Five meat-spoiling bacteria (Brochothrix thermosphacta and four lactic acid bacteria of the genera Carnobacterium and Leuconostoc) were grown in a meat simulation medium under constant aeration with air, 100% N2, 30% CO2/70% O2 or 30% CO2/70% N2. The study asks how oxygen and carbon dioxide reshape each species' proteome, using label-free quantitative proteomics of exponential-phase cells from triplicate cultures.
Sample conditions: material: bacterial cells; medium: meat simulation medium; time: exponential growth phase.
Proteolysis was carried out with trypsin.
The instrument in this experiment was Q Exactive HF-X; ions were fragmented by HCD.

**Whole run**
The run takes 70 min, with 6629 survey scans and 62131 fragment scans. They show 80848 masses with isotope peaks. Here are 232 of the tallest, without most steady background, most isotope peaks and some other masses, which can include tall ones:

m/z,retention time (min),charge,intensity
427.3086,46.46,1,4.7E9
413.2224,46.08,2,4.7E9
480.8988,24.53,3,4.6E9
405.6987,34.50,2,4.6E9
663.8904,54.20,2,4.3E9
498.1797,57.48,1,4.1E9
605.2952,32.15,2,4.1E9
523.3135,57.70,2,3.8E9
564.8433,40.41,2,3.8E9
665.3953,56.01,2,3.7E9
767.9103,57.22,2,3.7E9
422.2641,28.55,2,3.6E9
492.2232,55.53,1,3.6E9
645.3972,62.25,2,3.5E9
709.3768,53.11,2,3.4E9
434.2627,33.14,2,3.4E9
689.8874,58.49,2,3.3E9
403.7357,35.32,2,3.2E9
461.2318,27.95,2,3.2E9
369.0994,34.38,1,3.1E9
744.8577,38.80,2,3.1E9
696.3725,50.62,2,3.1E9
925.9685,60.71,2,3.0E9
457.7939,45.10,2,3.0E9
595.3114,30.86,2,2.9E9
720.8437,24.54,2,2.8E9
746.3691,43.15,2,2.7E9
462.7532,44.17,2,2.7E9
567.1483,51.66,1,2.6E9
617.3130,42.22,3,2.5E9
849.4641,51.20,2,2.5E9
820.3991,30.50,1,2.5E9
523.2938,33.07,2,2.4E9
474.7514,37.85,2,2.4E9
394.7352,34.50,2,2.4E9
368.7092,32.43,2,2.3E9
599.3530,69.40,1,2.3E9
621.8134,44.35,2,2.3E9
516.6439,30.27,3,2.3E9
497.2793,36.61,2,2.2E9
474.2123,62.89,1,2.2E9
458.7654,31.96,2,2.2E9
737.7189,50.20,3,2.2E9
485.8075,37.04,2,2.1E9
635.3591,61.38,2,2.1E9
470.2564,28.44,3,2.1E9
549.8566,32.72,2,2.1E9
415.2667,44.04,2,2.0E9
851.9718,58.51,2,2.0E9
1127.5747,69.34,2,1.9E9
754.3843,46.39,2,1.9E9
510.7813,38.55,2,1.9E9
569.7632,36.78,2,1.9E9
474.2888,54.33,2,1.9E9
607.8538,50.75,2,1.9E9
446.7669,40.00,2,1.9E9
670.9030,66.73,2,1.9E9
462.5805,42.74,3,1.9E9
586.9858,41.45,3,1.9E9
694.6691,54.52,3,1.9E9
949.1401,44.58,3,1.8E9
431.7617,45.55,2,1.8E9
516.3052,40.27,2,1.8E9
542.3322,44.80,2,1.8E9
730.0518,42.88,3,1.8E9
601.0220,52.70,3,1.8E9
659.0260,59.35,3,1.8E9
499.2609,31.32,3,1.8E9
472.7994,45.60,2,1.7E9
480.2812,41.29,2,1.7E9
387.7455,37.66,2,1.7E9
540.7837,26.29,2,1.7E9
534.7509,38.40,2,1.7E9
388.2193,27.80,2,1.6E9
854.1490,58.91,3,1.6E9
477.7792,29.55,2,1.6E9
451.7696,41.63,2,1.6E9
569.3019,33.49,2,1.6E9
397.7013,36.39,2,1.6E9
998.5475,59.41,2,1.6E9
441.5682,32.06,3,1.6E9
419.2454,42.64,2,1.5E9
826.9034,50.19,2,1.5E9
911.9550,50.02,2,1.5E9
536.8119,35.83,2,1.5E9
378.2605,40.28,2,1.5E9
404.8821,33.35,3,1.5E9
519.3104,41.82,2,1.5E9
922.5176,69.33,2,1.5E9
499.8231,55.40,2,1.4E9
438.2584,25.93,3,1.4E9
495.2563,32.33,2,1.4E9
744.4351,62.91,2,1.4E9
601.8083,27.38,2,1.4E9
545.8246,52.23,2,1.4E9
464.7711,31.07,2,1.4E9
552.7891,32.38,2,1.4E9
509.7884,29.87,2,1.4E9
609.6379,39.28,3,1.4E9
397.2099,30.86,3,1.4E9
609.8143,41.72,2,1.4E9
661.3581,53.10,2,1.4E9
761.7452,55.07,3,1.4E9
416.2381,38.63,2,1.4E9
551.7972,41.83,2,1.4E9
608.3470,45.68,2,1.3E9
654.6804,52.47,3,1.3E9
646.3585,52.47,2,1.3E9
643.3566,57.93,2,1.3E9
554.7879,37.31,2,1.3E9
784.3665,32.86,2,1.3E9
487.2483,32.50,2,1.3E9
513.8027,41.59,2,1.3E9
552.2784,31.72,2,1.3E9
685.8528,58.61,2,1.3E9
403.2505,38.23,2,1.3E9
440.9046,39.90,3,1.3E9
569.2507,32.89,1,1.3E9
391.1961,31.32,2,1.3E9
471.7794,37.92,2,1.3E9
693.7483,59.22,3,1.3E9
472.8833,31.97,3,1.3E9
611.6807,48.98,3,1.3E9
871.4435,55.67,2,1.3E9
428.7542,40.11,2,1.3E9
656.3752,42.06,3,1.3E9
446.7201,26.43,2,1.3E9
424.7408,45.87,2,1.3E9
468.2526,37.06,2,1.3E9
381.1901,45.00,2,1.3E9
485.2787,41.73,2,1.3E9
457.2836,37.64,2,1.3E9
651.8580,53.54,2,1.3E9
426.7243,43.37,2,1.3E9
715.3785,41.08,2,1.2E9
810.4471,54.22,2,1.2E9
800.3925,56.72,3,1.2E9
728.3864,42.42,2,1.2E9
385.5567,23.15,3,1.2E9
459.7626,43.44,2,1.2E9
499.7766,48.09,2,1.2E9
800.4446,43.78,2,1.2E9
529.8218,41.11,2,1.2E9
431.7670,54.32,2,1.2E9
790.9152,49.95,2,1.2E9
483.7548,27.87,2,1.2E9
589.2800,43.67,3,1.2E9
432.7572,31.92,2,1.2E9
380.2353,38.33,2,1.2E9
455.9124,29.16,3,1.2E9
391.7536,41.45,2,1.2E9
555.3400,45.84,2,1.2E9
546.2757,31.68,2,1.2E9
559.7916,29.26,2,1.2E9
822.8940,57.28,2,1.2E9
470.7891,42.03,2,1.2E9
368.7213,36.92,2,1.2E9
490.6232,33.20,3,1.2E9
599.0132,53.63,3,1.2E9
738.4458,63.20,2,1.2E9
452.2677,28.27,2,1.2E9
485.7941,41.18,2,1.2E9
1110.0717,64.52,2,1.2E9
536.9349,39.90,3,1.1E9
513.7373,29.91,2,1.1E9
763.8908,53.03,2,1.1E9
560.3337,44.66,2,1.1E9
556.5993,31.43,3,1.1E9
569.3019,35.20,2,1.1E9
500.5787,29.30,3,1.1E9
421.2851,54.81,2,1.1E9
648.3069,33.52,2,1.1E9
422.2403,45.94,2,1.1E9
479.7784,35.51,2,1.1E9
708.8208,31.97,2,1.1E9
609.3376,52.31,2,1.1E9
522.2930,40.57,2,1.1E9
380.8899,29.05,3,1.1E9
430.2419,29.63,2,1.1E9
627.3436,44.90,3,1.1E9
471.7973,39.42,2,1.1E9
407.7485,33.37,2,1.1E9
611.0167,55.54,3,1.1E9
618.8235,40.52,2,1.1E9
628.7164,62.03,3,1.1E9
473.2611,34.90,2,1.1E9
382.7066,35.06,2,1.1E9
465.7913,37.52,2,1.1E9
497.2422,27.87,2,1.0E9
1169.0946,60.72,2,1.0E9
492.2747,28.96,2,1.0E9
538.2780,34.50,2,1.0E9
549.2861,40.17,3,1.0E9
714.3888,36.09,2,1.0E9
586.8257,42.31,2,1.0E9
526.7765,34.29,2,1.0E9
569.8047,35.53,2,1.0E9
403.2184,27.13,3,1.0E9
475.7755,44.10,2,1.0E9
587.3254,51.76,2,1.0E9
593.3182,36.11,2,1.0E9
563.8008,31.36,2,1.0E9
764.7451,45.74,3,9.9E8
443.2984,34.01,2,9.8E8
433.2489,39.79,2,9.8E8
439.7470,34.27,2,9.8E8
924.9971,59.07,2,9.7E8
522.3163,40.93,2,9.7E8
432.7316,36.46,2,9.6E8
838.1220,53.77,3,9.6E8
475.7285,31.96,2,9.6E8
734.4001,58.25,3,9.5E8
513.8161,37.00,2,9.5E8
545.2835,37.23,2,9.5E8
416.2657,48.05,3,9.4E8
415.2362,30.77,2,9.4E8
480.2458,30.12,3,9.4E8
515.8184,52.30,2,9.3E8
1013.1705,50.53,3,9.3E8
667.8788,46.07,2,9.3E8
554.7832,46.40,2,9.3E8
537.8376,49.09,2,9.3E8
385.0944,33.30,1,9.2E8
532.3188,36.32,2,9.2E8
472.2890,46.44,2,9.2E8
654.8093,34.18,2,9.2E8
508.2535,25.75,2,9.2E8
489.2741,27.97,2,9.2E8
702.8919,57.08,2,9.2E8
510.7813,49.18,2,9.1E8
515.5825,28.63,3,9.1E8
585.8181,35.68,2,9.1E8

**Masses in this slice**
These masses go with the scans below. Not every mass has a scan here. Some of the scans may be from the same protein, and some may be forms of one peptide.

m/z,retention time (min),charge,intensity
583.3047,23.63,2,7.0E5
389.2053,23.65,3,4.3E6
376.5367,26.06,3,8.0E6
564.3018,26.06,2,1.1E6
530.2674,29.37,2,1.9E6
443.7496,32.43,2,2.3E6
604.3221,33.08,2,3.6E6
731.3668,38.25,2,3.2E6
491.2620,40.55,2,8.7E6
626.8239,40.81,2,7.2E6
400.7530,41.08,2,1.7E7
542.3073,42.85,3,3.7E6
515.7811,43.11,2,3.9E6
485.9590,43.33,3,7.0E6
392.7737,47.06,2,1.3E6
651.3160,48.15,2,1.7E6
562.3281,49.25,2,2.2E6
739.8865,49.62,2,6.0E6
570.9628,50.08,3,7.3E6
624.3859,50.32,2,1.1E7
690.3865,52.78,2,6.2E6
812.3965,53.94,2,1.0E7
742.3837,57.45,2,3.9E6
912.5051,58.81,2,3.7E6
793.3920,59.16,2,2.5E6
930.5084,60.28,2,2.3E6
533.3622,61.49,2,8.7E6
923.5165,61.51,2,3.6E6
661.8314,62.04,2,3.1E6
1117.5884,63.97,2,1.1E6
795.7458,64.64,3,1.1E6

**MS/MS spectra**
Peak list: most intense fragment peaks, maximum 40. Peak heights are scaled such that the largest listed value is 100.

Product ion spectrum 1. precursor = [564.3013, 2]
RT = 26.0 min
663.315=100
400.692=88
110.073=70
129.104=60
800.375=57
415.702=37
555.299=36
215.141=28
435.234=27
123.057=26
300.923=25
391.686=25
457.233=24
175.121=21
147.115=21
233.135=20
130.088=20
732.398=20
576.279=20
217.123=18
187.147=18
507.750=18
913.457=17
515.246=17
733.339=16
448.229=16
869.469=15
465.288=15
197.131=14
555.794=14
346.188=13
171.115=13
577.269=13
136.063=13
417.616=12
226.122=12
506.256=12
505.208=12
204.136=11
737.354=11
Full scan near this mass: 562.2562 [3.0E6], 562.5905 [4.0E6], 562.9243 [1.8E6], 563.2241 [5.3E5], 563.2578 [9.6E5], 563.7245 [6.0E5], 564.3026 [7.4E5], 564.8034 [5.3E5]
Match: LTIHSTEGNR, 99%
From: GntR family transcriptional regulator (RAK27_10330, A0AAW9JUV6)
Assigned peaks: imm. H at 110.073 | y1 at 175.121 | a2 at 187.147 | b2-H2O at 197.131 | b2 at 215.141 | y3 at 346.188 | y7-H2O++ at 391.686 | y7++ at 400.692 | y8-H2O++ at 448.229 | y8++ at 457.233 | b4 at 465.288 | precursor-H2O++ at 555.299 | precursor-NH3++ at 555.794 | y5 at 576.279 | y6 at 663.315 | y7 at 800.375 | y8 at 913.457

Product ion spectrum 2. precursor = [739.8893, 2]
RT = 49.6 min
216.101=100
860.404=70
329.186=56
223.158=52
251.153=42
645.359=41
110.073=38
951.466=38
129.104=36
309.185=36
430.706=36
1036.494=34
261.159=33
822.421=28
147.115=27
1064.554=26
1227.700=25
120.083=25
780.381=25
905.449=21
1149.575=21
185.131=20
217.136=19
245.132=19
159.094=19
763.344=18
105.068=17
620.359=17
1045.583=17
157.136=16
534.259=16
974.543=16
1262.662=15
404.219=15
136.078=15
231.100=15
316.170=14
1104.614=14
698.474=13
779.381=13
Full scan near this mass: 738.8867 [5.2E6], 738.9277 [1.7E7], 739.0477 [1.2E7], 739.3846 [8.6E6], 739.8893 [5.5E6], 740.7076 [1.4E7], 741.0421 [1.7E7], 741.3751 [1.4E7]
Match: ALTELESDGFIQR, 90%
From: GntR family transcriptional regulator (RAK27_10330, A0AAW9JUV6)
Assigned peaks: imm. F at 120.083 | a2 at 157.136 | b2 at 185.131 | y5 at 620.359 | y7 at 822.421 | y8 at 951.466 | y9 at 1064.554

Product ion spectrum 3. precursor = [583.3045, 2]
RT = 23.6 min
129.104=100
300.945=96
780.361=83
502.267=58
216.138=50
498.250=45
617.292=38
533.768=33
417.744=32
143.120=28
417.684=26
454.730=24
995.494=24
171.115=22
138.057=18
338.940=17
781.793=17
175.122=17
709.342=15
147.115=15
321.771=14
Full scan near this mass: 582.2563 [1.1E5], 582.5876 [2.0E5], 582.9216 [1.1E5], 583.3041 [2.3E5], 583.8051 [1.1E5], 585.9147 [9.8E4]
Match: VASKYDTPER, 99%
From: Methyltransferase domain-containing protein (RAK27_00690, A0AAW9K066)
Assigned peaks: a2 at 143.120 | b2 at 171.115 | y1 at 175.122 | int SK at 216.138 | y7++ at 454.730 | y8++ at 498.250 | y4 at 502.267 | y9++ at 533.768 | y5 at 617.292 | y6 at 780.361 | y8 at 995.494

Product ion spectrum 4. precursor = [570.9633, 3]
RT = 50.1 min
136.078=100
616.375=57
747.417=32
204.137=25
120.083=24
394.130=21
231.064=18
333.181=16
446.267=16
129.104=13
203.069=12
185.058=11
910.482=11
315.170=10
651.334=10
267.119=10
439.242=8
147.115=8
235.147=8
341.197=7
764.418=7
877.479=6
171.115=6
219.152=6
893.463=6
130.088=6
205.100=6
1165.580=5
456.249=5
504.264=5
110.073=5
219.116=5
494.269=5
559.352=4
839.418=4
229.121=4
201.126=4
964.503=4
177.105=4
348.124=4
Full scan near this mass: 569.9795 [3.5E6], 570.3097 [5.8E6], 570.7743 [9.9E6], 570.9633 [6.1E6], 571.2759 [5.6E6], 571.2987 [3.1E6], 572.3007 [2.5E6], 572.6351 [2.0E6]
Match: IGFVESNAEIFYHGK, 99%
From: Methyltransferase domain-containing protein (RAK27_00690, A0AAW9K066)
Assigned peaks: imm. H at 110.073 | imm. F at 120.083 | y1-H2O at 129.104 | y1-NH3 at 130.088 | imm. Y at 136.078 | y1 at 147.115 | b2 at 171.115 | int GF-CO at 177.105 | int VE-CO at 201.126 | y2 at 204.137 | int GF at 205.100 | int VE at 229.121 | y3 at 341.197 | y4 at 504.264 | y5 at 651.334 | y6 at 764.418 | y7 at 893.463 | y8 at 964.503 | y10 at 1165.580
Looks chimeric with: DDYMGIIEGK (2+), giving b2 at 231.064 | y3 at 333.181 | b3 at 394.130 | y4 at 446.267 | y5 at 559.352 | y6 at 616.375 | y7 at 747.417 | y8 at 910.482

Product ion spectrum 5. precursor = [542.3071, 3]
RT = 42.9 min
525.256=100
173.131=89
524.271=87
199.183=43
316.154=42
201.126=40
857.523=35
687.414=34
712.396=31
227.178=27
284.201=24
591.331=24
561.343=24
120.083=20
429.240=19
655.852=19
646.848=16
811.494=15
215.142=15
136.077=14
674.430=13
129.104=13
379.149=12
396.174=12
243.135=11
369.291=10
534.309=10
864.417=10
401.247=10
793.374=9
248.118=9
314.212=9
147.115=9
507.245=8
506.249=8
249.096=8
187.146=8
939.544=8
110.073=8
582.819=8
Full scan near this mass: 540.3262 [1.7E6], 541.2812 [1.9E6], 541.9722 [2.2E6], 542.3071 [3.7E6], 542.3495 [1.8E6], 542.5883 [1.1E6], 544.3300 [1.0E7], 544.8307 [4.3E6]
Match: SLLENGAQHITVVSR picked at isotope +1, 99%
From: Glutamyl-tRNA reductase (hemA, A0AAW9JNL3)
Assigned peaks: imm. H at 110.073 | a2 at 173.131 | b2 at 201.126 | b3 at 314.212 | y10++ at 534.309 | y5 at 561.343 | y11-NH3++ at 582.819 | y11++ at 591.331 | y12-H2O++ at 646.848 | y12++ at 655.852 | y6 at 674.430 | y13++ at 712.396 | y7 at 811.494 | y8 at 939.544

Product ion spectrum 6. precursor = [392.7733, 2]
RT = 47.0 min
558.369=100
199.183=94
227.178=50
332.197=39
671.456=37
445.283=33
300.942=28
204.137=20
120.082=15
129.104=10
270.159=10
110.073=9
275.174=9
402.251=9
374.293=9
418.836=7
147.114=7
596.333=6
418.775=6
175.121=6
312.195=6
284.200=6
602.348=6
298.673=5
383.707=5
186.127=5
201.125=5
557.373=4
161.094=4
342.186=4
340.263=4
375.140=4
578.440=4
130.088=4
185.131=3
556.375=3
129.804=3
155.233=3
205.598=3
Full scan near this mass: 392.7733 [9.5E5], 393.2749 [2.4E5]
Match: ILLLGAGK, 99%
From: Glutamyl-tRNA reductase (hemA, A0AAW9JNL3)
Assigned peaks: y1-H2O at 129.104 | y1-NH3 at 130.088 | y1 at 147.114 | y2-H2O at 186.127 | a2 at 199.183 | y2 at 204.137 | b2 at 227.178 | y3 at 275.174 | int LLG at 284.200 | y4 at 332.197 | b3 at 340.263 | y5 at 445.283 | y6 at 558.369 | y7 at 671.456

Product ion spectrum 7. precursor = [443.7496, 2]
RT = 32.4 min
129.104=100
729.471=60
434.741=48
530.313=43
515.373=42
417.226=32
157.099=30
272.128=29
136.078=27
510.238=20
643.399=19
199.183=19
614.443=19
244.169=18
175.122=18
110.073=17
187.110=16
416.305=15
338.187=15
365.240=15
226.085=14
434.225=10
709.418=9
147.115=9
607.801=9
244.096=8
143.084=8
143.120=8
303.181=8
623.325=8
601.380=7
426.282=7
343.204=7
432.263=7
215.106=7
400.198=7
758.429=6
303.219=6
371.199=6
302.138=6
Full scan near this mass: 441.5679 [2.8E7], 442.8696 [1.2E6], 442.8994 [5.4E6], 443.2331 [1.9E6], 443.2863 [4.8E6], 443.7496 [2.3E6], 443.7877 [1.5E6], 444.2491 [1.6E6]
Match: QDILNQR, 90%
From: GntR family transcriptional regulator (RAK27_10330, A0AAW9JUV6)
Assigned peaks: y1 at 175.122 | b2-H2O at 226.085 | b2 at 244.096 | y2 at 303.181 | y3-NH3 at 400.198 | y3 at 417.226 | precursor-H2O++ at 434.741 | y4 at 530.313 | y5 at 643.399 | y6 at 758.429

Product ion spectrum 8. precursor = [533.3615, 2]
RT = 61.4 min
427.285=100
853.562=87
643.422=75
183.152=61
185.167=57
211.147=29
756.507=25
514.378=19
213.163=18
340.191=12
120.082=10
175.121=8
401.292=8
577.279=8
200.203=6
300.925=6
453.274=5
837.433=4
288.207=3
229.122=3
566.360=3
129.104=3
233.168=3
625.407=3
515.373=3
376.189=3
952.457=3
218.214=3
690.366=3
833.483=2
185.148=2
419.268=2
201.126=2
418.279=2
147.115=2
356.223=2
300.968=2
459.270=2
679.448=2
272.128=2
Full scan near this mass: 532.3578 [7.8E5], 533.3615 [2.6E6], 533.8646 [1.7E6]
Match: IVPIELIIR, 99%
From: GntR family transcriptional regulator (RAK27_10330, A0AAW9JUV6)
Assigned peaks: y1 at 175.121 | int PI-CO at 183.152 | a2 at 185.167 | int PI at 211.147 | b2 at 213.163 | y2 at 288.207 | int PIE at 340.191 | int IEL at 356.223 | y3 at 401.292 | y7-H2O++ at 418.279 | y7++ at 427.285 | int PIEL at 453.274 | y4 at 514.378 | int PIELI at 566.360 | y5-H2O at 625.407 | y5 at 643.422 | int PIELII at 679.448 | y6 at 756.507 | y7 at 853.562

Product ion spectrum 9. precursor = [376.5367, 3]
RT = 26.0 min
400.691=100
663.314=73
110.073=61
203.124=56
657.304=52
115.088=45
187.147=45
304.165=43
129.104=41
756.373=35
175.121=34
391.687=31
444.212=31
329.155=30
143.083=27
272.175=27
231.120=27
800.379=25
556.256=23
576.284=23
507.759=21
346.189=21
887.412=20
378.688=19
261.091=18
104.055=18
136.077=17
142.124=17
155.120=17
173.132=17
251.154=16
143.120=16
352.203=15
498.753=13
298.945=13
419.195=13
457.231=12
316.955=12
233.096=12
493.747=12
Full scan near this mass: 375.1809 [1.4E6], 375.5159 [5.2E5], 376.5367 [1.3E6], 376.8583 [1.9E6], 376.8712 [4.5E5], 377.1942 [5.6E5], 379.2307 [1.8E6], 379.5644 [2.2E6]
The same neutral mass as scan 1, at another charge and at about the same time. Shared peaks include scan 1's y1, y3, y5, y6, y7, y7++ and y8++.
Match: LTIHSTEGNR, 99%
From: GntR family transcriptional regulator (RAK27_10330, A0AAW9JUV6)
Assigned peaks: imm. H at 110.073 | y1 at 175.121 | a2 at 187.147 | int IH at 251.154 | y3 at 346.189 | int TIH at 352.203 | y7-H2O++ at 391.687 | y7++ at 400.691 | y8++ at 457.231 | y9-H2O++ at 498.753 | y9++ at 507.759 | y5 at 576.284 | y6 at 663.314 | y7 at 800.379
Looks chimeric with: AAVMVTHDER (3+), giving b2 at 143.083 | y2 at 304.165 | y3 at 419.195 | y4 at 556.256 | y5 at 657.304 | y6 at 756.373 | y7 at 887.412

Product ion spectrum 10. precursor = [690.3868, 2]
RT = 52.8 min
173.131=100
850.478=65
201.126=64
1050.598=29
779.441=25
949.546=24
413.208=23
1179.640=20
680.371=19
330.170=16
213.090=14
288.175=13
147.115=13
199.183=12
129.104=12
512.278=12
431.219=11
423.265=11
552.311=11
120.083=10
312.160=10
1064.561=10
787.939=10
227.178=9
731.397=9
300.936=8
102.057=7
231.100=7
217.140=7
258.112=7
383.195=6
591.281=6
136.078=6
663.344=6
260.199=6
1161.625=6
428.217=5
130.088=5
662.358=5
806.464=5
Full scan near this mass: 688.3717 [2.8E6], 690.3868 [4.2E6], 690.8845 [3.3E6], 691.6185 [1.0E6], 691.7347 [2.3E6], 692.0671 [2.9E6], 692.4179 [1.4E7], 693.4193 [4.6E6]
Match: SLETVAVQEYLK, 99%
From: GntR family transcriptional regulator (RAK27_10330, A0AAW9JUV6)
Assigned peaks: imm. E at 102.057 | y1-H2O at 129.104 | y1-NH3 at 130.088 | imm. Y at 136.078 | y1 at 147.115 | a2 at 173.131 | b2 at 201.126 | int ET-H2O at 213.090 | int ET at 231.100 | int QE at 258.112 | y2 at 260.199 | b3-H2O at 312.160 | b3 at 330.170 | b4-H2O at 413.208 | y3 at 423.265 | int AVQE at 428.217 | b4 at 431.219 | b5-H2O at 512.278 | y4 at 552.311 | y5-H2O at 662.358 | y5-NH3 at 663.344 | y5 at 680.371 | y6 at 779.441 | y7 at 850.478 | y8 at 949.546 | y9 at 1050.598 | y10-H2O at 1161.625 | y10 at 1179.640

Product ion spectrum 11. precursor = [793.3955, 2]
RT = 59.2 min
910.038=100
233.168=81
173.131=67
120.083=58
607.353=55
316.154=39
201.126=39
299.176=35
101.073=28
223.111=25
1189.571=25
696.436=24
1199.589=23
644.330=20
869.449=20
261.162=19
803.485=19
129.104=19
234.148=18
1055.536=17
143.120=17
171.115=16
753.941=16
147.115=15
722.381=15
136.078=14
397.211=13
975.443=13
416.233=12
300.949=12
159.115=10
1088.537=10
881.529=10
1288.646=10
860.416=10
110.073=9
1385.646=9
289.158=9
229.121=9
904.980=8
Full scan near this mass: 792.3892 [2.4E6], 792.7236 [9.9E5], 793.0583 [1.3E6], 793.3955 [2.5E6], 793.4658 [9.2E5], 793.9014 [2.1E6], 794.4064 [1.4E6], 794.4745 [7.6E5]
Match: SLDAGSWFDPLYSK, 99%
From: Glycerophosphodiester phosphodiesterase (RAK27_06235, A0AAW9JNQ1)
Assigned peaks: imm. F at 120.083 | y1-H2O at 129.104 | imm. Y at 136.078 | y1 at 147.115 | a2 at 173.131 | b2 at 201.126 | int LD at 229.121 | y2 at 234.148 | b3 at 316.154 | y3 at 397.211 | y5 at 607.353 | y6 at 722.381 | y7 at 869.449 | y8 at 1055.536 | b11 at 1189.571 | y10 at 1199.589 | y12 at 1385.646

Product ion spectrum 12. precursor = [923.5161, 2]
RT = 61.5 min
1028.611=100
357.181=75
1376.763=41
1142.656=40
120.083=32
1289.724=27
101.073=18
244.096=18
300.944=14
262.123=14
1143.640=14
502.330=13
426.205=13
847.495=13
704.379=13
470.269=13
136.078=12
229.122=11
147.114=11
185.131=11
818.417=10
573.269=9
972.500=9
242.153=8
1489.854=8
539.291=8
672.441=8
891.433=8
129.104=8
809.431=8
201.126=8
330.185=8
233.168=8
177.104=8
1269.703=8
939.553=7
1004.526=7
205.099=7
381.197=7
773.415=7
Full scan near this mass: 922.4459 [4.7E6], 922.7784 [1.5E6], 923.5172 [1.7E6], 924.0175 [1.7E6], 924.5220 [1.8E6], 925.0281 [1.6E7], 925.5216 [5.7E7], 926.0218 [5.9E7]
Match: IDQLSFNPSTAAVELLK, 99%
From: Glutamyl-tRNA reductase (hemA, A0AAW9JNL3)
Assigned peaks: imm. Q at 101.073 | imm. F at 120.083 | y1-H2O at 129.104 | y1 at 147.114 | a2 at 201.126 | b2 at 229.122 | int QL at 242.153 | int DQ at 244.096 | int FN at 262.123 | b3 at 357.181 | b4 at 470.269 | y4 at 502.330 | b5-H2O at 539.291 | y6 at 672.441 | b6 at 704.379 | b7 at 818.417 | y10 at 1028.611 | y11 at 1142.656 | y12 at 1289.724 | y13 at 1376.763 | y14 at 1489.854

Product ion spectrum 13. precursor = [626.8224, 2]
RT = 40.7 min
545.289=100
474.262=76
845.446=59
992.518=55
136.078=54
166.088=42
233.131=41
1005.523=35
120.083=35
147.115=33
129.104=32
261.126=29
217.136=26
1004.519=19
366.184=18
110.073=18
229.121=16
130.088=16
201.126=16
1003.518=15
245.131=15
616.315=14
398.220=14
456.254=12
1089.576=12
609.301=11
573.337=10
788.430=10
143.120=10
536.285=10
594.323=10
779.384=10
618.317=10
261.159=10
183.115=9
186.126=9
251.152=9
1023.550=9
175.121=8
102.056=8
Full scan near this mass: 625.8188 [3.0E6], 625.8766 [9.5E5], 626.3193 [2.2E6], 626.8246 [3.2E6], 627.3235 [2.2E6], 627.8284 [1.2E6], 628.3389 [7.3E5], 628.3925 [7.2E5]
Match: YPFGSQVPTEK, 99%
From: GntR family transcriptional regulator (RAK27_10330, A0AAW9JUV6)
Assigned peaks: imm. E at 102.056 | imm. F at 120.083 | y1-H2O at 129.104 | y1-NH3 at 130.088 | imm. Y at 136.078 | y1 at 147.115 | int PF-CO at 217.136 | a2 at 233.131 | int PF at 245.131 | b2 at 261.126 | y4-H2O at 456.254 | y4 at 474.262 | y10-H2O++ at 536.285 | y10++ at 545.289 | y5 at 573.337 | int PFGSQV at 616.315 | b7 at 779.384 | y7 at 788.430 | y8 at 845.446 | y9 at 992.518 | y10 at 1089.576

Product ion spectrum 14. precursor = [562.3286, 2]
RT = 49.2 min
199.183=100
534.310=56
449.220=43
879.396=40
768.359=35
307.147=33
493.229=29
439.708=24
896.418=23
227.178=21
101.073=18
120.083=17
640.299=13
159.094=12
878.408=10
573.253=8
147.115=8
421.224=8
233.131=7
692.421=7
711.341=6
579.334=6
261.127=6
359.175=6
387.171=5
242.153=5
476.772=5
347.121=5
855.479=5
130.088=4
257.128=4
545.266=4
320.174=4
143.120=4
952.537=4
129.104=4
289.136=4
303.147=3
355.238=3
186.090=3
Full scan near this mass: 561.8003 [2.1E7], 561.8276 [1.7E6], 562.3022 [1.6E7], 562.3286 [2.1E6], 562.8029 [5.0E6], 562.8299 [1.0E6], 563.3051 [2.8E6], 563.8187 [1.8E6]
Match: AVPYIYQIR picked at isotope +1, 80%
From: Glutamyl-tRNA reductase (hemA, A0AAW9JNL3), if the peptide is right
Assigned peaks: imm. Q at 101.073 | a2 at 143.120 | y7++ at 476.772 | y4 at 579.334 | y5 at 692.421 | y6 at 855.479 | y7 at 952.537

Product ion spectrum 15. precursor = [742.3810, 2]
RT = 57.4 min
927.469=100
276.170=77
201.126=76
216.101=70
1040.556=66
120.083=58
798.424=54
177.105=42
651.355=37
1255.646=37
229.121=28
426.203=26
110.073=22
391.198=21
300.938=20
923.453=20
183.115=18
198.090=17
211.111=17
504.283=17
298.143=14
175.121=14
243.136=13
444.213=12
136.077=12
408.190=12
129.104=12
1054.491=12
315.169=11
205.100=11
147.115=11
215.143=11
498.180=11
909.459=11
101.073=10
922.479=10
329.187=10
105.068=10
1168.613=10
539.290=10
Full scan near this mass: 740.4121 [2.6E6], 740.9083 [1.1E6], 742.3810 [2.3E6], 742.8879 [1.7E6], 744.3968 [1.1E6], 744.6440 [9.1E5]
Match: EVSQIEFFIDTR, 90%
From: DUF4357 domain-containing protein (RAK27_13200, A0AAW9K5Y7)
Assigned peaks: imm. Q at 101.073 | imm. F at 120.083 | y1 at 175.121 | int SQ-H2O at 198.090 | a2 at 201.126 | b2-H2O at 211.111 | int IE-CO at 215.143 | int SQ at 216.101 | b2 at 229.121 | int IE at 243.136 | y2 at 276.170 | b3-H2O at 298.143 | int VSQ at 315.169 | int SQI at 329.187 | y3 at 391.198 | b4-H2O at 426.203 | b4 at 444.213 | y4 at 504.283 | b5-H2O at 539.290 | y5 at 651.355 | y6 at 798.424 | y7-H2O at 909.459 | y7 at 927.469 | y8 at 1040.556 | y9 at 1168.613 | y10 at 1255.646

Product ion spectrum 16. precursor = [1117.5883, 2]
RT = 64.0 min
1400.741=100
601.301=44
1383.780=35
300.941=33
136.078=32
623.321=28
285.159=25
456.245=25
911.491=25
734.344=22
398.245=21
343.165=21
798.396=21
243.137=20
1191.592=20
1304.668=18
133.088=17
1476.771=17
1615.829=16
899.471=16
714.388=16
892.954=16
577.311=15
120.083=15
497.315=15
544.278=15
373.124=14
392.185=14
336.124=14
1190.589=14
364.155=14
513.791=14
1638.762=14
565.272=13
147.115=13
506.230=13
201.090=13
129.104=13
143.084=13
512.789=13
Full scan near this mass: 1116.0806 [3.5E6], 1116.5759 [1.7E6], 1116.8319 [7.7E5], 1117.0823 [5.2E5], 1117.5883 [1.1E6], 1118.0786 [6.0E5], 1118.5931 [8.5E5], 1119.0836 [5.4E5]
Match: IGGEEFALLIENESLEETLK, 60%
From: GGDEF domain-containing protein (RAK27_02335, A0AAW9JQA2), if the peptide is right
Assigned peaks: imm. F at 120.083 | y1 at 147.115 | y10 at 1191.592 | y11 at 1304.668 | y12-NH3 at 1400.741 | b15 at 1615.829

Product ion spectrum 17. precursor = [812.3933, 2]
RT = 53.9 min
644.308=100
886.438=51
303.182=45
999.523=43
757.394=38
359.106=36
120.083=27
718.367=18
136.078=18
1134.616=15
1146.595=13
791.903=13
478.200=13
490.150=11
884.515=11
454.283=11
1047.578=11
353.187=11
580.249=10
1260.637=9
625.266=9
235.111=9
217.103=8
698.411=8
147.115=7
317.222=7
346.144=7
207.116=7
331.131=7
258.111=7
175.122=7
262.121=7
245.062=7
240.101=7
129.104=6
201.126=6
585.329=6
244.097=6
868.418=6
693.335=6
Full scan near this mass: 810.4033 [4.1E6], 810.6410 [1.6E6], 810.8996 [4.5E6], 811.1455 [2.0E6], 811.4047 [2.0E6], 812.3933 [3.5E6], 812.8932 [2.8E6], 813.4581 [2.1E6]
Match: FSENFLEIPEDQR, 90%
From: Transcriptional regulator (RAK27_03610, A0AAW9JW60)
Assigned peaks: imm. F at 120.083 | y1 at 175.122 | a2 at 207.116 | b2-H2O at 217.103 | b2 at 235.111 | int EN at 244.097 | int NF at 262.121 | y2 at 303.182 | int SEN at 331.131 | b3-H2O at 346.144 | b4 at 478.200 | b5 at 625.266 | y5 at 644.308 | y6 at 757.394 | y7 at 886.438 | y8 at 999.523 | y9 at 1146.595 | y10 at 1260.637

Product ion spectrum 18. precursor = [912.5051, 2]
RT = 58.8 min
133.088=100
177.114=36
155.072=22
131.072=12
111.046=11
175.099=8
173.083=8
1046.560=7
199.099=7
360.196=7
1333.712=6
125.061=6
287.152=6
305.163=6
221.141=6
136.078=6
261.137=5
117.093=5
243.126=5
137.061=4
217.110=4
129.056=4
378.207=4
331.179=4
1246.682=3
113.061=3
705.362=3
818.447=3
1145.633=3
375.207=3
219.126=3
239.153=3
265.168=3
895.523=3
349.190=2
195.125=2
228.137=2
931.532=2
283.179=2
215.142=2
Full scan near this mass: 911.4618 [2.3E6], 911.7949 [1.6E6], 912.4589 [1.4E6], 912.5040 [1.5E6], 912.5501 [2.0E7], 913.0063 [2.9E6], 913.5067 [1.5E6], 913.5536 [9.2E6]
Match: ITYLSTVDLLENTSVR, 90%
From: GntR family transcriptional regulator (RAK27_10330, A0AAW9JUV6)
Assigned peaks: imm. Y at 136.078 | b2 at 215.142 | b3-H2O at 360.196 | b3 at 378.207 | y6 at 705.362 | y7 at 818.447 | y8 at 931.532 | y9 at 1046.560 | y10 at 1145.633 | y11 at 1246.682 | y12 at 1333.712

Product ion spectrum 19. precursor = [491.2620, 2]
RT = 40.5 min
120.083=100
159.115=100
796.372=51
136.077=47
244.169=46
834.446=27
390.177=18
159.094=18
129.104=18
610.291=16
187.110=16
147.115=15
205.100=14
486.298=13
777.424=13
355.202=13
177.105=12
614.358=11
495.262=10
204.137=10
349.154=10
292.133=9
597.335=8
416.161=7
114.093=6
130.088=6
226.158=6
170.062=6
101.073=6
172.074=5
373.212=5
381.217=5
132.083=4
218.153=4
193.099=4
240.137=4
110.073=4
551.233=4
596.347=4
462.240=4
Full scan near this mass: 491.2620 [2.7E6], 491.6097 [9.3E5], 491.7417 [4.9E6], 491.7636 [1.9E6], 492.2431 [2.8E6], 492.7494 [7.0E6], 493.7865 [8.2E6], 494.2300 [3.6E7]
Match: FGYQIEPK, 99%
From: DUF4357 domain-containing protein (RAK27_13200, A0AAW9K5Y7)
Assigned peaks: imm. Q at 101.073 | imm. F at 120.083 | y1-H2O at 129.104 | y1-NH3 at 130.088 | imm. Y at 136.077 | y1 at 147.115 | a2 at 177.105 | b2 at 205.100 | y2-H2O at 226.158 | y2 at 244.169 | int YQ at 292.133 | int GYQ at 349.154 | y3-H2O at 355.202 | y3 at 373.212 | int GYQI at 462.240 | y4 at 486.298 | y5-H2O at 596.347 | y5-NH3 at 597.335 | y5 at 614.358 | y6 at 777.424 | y7 at 834.446
Looks chimeric with: SVWDNYAK (2+), giving b2 at 187.110 | y2 at 218.153 | y3 at 381.217 | y4 at 495.262 | y5 at 610.291 | y6 at 796.372

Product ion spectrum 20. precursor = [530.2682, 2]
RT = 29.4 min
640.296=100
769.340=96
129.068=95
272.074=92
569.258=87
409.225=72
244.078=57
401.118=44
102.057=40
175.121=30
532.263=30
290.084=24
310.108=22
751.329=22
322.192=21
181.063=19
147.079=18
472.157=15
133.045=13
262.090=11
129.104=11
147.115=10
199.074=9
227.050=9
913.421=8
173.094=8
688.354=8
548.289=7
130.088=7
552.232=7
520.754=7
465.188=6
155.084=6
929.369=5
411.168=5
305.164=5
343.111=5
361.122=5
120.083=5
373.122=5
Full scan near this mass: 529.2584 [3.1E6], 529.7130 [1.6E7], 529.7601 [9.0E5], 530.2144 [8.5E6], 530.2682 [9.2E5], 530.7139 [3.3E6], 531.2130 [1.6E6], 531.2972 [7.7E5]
Match: LRYDYSDK, 85%
From: DUF4357 domain-containing protein (RAK27_13200, A0AAW9K5Y7)
Assigned peaks: y1-H2O at 129.104 | y1-NH3 at 130.088 | y1 at 147.115 | b4 at 548.289 | b7 at 913.421

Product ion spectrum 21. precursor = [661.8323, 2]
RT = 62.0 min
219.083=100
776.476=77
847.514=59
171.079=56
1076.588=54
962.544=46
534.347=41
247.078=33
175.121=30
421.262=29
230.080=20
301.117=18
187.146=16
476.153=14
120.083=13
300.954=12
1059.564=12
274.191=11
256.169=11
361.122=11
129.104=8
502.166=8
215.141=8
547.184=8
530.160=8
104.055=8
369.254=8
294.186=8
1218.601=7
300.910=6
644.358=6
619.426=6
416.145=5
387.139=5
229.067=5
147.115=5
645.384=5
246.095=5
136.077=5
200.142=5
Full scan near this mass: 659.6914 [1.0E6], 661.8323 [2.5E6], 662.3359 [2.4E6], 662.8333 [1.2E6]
Match: DMNDALELFVR, 99%
From: Glutamyl-tRNA reductase (hemA, A0AAW9JNL3)
Assigned peaks: imm. M at 104.055 | imm. F at 120.083 | y1 at 175.121 | a2 at 219.083 | b2-H2O at 229.067 | int ND at 230.080 | int MN at 246.095 | b2 at 247.078 | y2 at 274.191 | int NDA at 301.117 | b3 at 361.122 | y3 at 421.262 | b4 at 476.153 | b5-NH3 at 530.160 | y4 at 534.347 | b5 at 547.184 | y5-H2O at 645.384 | y6 at 776.476 | y7 at 847.514 | y8 at 962.544 | y9-NH3 at 1059.564 | y9 at 1076.588

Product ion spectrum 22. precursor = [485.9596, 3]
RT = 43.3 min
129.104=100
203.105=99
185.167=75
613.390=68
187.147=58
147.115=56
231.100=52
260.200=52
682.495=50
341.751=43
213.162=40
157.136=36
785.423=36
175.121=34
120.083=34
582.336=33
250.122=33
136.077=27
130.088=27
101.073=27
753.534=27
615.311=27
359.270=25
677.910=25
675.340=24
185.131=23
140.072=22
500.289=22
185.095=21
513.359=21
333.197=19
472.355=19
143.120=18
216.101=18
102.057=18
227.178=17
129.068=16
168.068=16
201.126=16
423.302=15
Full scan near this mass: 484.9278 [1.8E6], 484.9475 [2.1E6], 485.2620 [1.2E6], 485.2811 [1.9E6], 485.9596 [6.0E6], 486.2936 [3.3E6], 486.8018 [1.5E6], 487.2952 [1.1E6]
Match: TETNEKAPLIVLK, 99%
From: ABC transporter ATP-binding protein (RAK27_06600, A0AAW9JS26)
Assigned peaks: imm. E at 102.057 | y1-H2O at 129.104 | y1-NH3 at 130.088 | y1 at 147.115 | a2 at 203.105 | b2 at 231.100 | y2 at 260.200 | y6++ at 341.751 | y3 at 359.270 | int PLIV at 423.302 | y4 at 472.355 | y11++ at 613.390 | y12++ at 677.910 | y6 at 682.495 | y7 at 753.534

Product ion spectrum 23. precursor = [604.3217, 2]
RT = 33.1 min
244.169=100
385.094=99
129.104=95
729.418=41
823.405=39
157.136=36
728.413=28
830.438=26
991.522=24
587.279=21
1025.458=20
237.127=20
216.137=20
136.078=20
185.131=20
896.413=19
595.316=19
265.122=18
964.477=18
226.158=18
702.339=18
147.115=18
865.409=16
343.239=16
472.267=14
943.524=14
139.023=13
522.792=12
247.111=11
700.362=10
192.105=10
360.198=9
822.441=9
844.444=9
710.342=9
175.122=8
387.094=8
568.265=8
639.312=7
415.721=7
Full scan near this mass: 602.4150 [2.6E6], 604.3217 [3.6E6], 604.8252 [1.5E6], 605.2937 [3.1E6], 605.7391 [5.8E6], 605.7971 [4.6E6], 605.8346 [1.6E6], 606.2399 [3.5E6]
Match: YTIKEDDVPK, 99%
From: Glutamyl-tRNA reductase (hemA, A0AAW9JNL3)
Assigned peaks: y1-H2O at 129.104 | imm. Y at 136.078 | y1 at 147.115 | y2-H2O at 226.158 | a2 at 237.127 | y2 at 244.169 | b2-H2O at 247.111 | b2 at 265.122 | y3 at 343.239 | b3-H2O at 360.198 | y7++ at 415.721 | y8++ at 472.267 | y9++ at 522.792 | precursor-H2O++ at 595.316 | y6 at 702.339 | y7 at 830.438 | b7 at 865.409 | y8 at 943.524 | b8 at 964.477
Looks chimeric with: ALEGEAAYEEK (2+), giving b2 at 185.131 | y5 at 639.312 | y6 at 710.342 | y8 at 896.413 | y9 at 1025.458

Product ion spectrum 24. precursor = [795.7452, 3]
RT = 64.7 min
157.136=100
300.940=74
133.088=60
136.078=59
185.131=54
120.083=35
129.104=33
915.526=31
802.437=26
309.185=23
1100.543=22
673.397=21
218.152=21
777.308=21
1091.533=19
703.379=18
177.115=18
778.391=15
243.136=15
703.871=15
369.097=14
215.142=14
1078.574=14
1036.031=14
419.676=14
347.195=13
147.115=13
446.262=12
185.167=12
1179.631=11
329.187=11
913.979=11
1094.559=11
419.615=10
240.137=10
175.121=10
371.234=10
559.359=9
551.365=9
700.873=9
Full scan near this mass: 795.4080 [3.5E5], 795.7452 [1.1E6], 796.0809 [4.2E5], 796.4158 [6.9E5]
Match: ALEDEYEKINTYIENLVEAK picked at isotope +1, 99%
From: MerR family transcriptional regulator (RAK27_05960, A0AAW9JXH4)
Assigned peaks: y1-H2O at 129.104 | imm. Y at 136.078 | y1 at 147.115 | a2 at 157.136 | b2 at 185.131 | int LE-CO at 215.142 | y2 at 218.152 | int LE at 243.136 | y3-H2O at 329.187 | y3 at 347.195 | int EKI at 371.234 | y4 at 446.262 | y5 at 559.359 | y6 at 673.397 | y12++ at 703.871 | y7 at 802.437 | y15++ at 913.979 | y8 at 915.526 | y17++ at 1036.031 | y9 at 1078.574 | b9 at 1091.533 | y18++ at 1100.543 | y10 at 1179.631

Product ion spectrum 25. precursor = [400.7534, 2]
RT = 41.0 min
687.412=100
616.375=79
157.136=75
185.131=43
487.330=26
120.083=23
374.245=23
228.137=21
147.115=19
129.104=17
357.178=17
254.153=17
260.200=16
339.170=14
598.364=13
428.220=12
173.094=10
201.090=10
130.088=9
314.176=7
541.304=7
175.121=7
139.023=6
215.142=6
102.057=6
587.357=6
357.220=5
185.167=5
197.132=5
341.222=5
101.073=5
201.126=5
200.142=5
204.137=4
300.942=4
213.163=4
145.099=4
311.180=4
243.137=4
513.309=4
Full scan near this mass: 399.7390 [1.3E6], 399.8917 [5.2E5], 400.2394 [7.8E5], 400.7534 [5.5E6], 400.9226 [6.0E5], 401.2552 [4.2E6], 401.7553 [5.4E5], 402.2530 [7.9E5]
Match: LAEINLK, 95%
From: Transcriptional regulator (RAK27_03610, A0AAW9JW60)
Assigned peaks: imm. E at 102.057 | y1-H2O at 129.104 | y1-NH3 at 130.088 | y1 at 147.115 | a2 at 157.136 | int AE-CO at 173.094 | b2 at 185.131 | int IN-CO at 200.142 | int AE at 201.090 | int EI-CO at 215.142 | int IN at 228.137 | int EI at 243.137 | y2 at 260.200 | b3 at 314.176 | int INL at 341.222 | y3-NH3 at 357.220 | y3 at 374.245 | int AEIN at 428.220 | y4 at 487.330 | a5 at 513.309 | b5 at 541.304 | y5-H2O at 598.364 | y5 at 616.375 | y6 at 687.412

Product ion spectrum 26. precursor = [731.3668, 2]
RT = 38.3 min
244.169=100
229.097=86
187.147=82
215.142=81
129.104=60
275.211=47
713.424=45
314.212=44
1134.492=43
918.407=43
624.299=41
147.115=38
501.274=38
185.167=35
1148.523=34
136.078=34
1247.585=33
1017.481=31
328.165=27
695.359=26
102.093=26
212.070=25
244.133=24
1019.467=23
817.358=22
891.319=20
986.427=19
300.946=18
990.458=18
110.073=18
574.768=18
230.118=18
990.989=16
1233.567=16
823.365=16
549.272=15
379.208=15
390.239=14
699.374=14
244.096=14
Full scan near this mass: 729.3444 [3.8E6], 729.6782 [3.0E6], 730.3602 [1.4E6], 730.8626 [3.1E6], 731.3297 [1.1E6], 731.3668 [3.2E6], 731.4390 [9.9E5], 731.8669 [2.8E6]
Match: TIVMVTHDADMTK, 99%
From: ABC transporter ATP-binding protein (RAK27_06600, A0AAW9JS26)
Assigned peaks: imm. H at 110.073 | y1-H2O at 129.104 | y1 at 147.115 | a2 at 187.147 | b2 at 215.142 | b3 at 314.212 | y3 at 379.208 | y10++ at 574.768 | y11++ at 624.299 | y7 at 817.358 | y8 at 918.407 | y9 at 1017.481 | y10 at 1148.523 | y11 at 1247.585

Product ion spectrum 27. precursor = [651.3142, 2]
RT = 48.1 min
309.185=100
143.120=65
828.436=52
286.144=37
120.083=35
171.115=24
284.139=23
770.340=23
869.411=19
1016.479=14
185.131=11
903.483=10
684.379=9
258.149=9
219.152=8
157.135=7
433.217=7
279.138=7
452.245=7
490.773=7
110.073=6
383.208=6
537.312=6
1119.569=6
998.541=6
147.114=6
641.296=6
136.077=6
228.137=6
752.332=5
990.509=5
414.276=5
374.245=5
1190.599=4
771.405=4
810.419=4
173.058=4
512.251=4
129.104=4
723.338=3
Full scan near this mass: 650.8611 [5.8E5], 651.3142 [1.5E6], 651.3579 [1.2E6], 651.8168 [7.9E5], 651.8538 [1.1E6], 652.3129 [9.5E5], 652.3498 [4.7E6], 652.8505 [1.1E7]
Match: DGLFVEEEVHQ, 99%
From: ABC transporter ATP-binding protein (RAK27_06600, A0AAW9JS26)
Assigned peaks: imm. H at 110.073 | imm. F at 120.083 | b2 at 173.058 | a3 at 258.149 | y2 at 284.139 | b3 at 286.144 | y3 at 383.208 | b4 at 433.217 | y4 at 512.251 | y5 at 641.296 | y6-H2O at 752.332 | y6 at 770.340 | y7 at 869.411 | y8 at 1016.479

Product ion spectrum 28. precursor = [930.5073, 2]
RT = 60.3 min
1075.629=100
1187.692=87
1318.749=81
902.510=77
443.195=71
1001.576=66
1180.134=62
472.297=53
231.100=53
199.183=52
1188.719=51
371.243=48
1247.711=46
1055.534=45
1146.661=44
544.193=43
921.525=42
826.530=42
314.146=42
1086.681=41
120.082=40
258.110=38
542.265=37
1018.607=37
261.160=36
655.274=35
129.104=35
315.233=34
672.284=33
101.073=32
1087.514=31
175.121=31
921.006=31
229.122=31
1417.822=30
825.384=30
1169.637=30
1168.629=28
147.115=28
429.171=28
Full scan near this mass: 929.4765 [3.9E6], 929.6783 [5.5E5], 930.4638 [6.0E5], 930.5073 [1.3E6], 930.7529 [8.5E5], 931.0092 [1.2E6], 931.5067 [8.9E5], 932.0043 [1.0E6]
Match: NAQEVATAGPILSSLFNK, 99%
From: Glutamyl-tRNA reductase (hemA, A0AAW9JNL3)
Assigned peaks: imm. Q at 101.073 | imm. F at 120.082 | y1-H2O at 129.104 | y1 at 147.115 | int EV at 229.122 | int QE at 258.110 | y2 at 261.160 | b3 at 314.146 | b4 at 443.195 | b5 at 542.265 | b9-NH3 at 825.384 | y9-NH3 at 1001.576 | y9 at 1018.607 | y10 at 1075.629 | y11 at 1146.661 | y12 at 1247.711 | y13 at 1318.749 | y14 at 1417.822

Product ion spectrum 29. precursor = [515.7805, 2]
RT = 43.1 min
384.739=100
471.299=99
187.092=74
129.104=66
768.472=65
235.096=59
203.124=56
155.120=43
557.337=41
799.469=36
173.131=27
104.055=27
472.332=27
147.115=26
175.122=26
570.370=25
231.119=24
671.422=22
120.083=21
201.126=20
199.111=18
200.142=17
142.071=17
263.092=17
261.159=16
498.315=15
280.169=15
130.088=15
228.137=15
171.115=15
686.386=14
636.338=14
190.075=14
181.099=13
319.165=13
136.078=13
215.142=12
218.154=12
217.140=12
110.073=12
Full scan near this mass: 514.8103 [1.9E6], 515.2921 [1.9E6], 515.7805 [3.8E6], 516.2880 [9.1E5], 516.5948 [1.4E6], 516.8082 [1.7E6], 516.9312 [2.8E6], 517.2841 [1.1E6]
Match: MMPTVPLNK, 95%
From: DUF4357 domain-containing protein (RAK27_13200, A0AAW9K5Y7)
Assigned peaks: imm. M at 104.055 | y1-H2O at 129.104 | y1-NH3 at 130.088 | y1 at 147.115 | int PT-CO at 171.115 | int TV-CO at 173.131 | int PT-H2O at 181.099 | int PT at 199.111 | int LN-CO at 200.142 | int TV at 201.126 | int LN at 228.137 | a2 at 235.096 | y2 at 261.159 | b2 at 263.092 | y7++ at 384.739 | y4 at 471.299 | y5 at 570.370 | y6 at 671.422 | y7 at 768.472

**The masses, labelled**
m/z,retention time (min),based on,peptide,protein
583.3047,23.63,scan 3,VASKYDTPER,Methyltransferase domain-containing protein (A0AAW9K066)
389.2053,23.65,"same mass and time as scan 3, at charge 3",VASKYDTPER,Methyltransferase domain-containing protein (A0AAW9K066)
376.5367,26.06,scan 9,LTIHSTEGNR,GntR family transcriptional regulator (A0AAW9JUV6)
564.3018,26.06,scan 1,LTIHSTEGNR,GntR family transcriptional regulator (A0AAW9JUV6)
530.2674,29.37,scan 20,LRYDYSDK,DUF4357 domain-containing protein (A0AAW9K5Y7)
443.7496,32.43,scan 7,QDILNQR,GntR family transcriptional regulator (A0AAW9JUV6)
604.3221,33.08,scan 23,YTIKEDDVPK,hemA
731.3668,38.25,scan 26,TIVMVTHDADMTK,ABC transporter ATP-binding protein (A0AAW9JS26)
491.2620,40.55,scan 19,FGYQIEPK,DUF4357 domain-containing protein (A0AAW9K5Y7)
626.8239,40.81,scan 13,YPFGSQVPTEK,GntR family transcriptional regulator (A0AAW9JUV6)
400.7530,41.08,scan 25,LAEINLK,Transcriptional regulator (A0AAW9JW60)
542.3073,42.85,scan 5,SLLENGAQHITVVSR picked at isotope +1,hemA
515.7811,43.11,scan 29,MMPTVPLNK,DUF4357 domain-containing protein (A0AAW9K5Y7)
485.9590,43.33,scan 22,TETNEKAPLIVLK,ABC transporter ATP-binding protein (A0AAW9JS26)
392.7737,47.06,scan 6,ILLLGAGK,hemA
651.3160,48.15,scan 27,DGLFVEEEVHQ,ABC transporter ATP-binding protein (A0AAW9JS26)
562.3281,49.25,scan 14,AVPYIYQIR picked at isotope +1 (uncertain),"hemA, if the peptide is right"
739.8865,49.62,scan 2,ALTELESDGFIQR,GntR family transcriptional regulator (A0AAW9JUV6)
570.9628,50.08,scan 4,IGFVESNAEIFYHGK,Methyltransferase domain-containing protein (A0AAW9K066)
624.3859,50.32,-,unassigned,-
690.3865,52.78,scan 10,SLETVAVQEYLK,GntR family transcriptional regulator (A0AAW9JUV6)
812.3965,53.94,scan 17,FSENFLEIPEDQR,Transcriptional regulator (A0AAW9JW60)
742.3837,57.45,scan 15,EVSQIEFFIDTR,DUF4357 domain-containing protein (A0AAW9K5Y7)
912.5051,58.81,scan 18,ITYLSTVDLLENTSVR,GntR family transcriptional regulator (A0AAW9JUV6)
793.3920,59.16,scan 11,SLDAGSWFDPLYSK,Glycerophosphodiester phosphodiesterase (A0AAW9JNQ1)
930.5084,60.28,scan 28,NAQEVATAGPILSSLFNK,hemA
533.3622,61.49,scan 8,IVPIELIIR,GntR family transcriptional regulator (A0AAW9JUV6)
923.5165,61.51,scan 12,IDQLSFNPSTAAVELLK,hemA
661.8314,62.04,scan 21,DMNDALELFVR,hemA
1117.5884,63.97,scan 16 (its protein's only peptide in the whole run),IGGEEFALLIENESLEETLK (uncertain),"GGDEF domain-containing protein (A0AAW9JQA2), if the peptide is right (rests on one peptide)"
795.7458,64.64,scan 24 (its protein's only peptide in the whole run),ALEDEYEKINTYIENLVEAK picked at isotope +1,MerR family transcriptional regulator (A0AAW9JXH4) (rests on one peptide)

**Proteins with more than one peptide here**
- Scans 1, 2, 7, 8, 9, 10, 13 and 18: 7 peptides of GntR family transcriptional regulator (RAK27_10330, A0AAW9JUV6). These scans cover residues 16-33, 49-61, 112-121, 201-216, 246-257 and 346-354 of its 361 residues.
- Scans 3 and 4: 2 peptides of Methyltransferase domain-containing protein (RAK27_00690, A0AAW9K066). These scans cover residues 10-19 and 169-183 of its 205 residues.
- Scans 5, 6, 12, 21, 23 and 28: 6 peptides of Glutamyl-tRNA reductase (hemA, A0AAW9JNL3). These scans cover residues 21-30, 127-144, 158-174, 185-192, 200-214 and 425-435 of its 462 residues. Scan 14 may belong here too.
- Scans 15, 19, 20 and 29: 4 peptides of DUF4357 domain-containing protein (RAK27_13200, A0AAW9K5Y7). These scans cover residues 130-137, 157-168, 190-198 and 212-219 of its 267 residues.
- Scans 17 and 25: 2 peptides of Transcriptional regulator (RAK27_03610, A0AAW9JW60). These scans cover residues 39-51 and 149-155 of its 227 residues.
- Scans 22, 26 and 27: 3 peptides of ABC transporter ATP-binding protein (RAK27_06600, A0AAW9JS26). These scans cover residues 2-14, 203-215 and 225-235 of its 235 residues.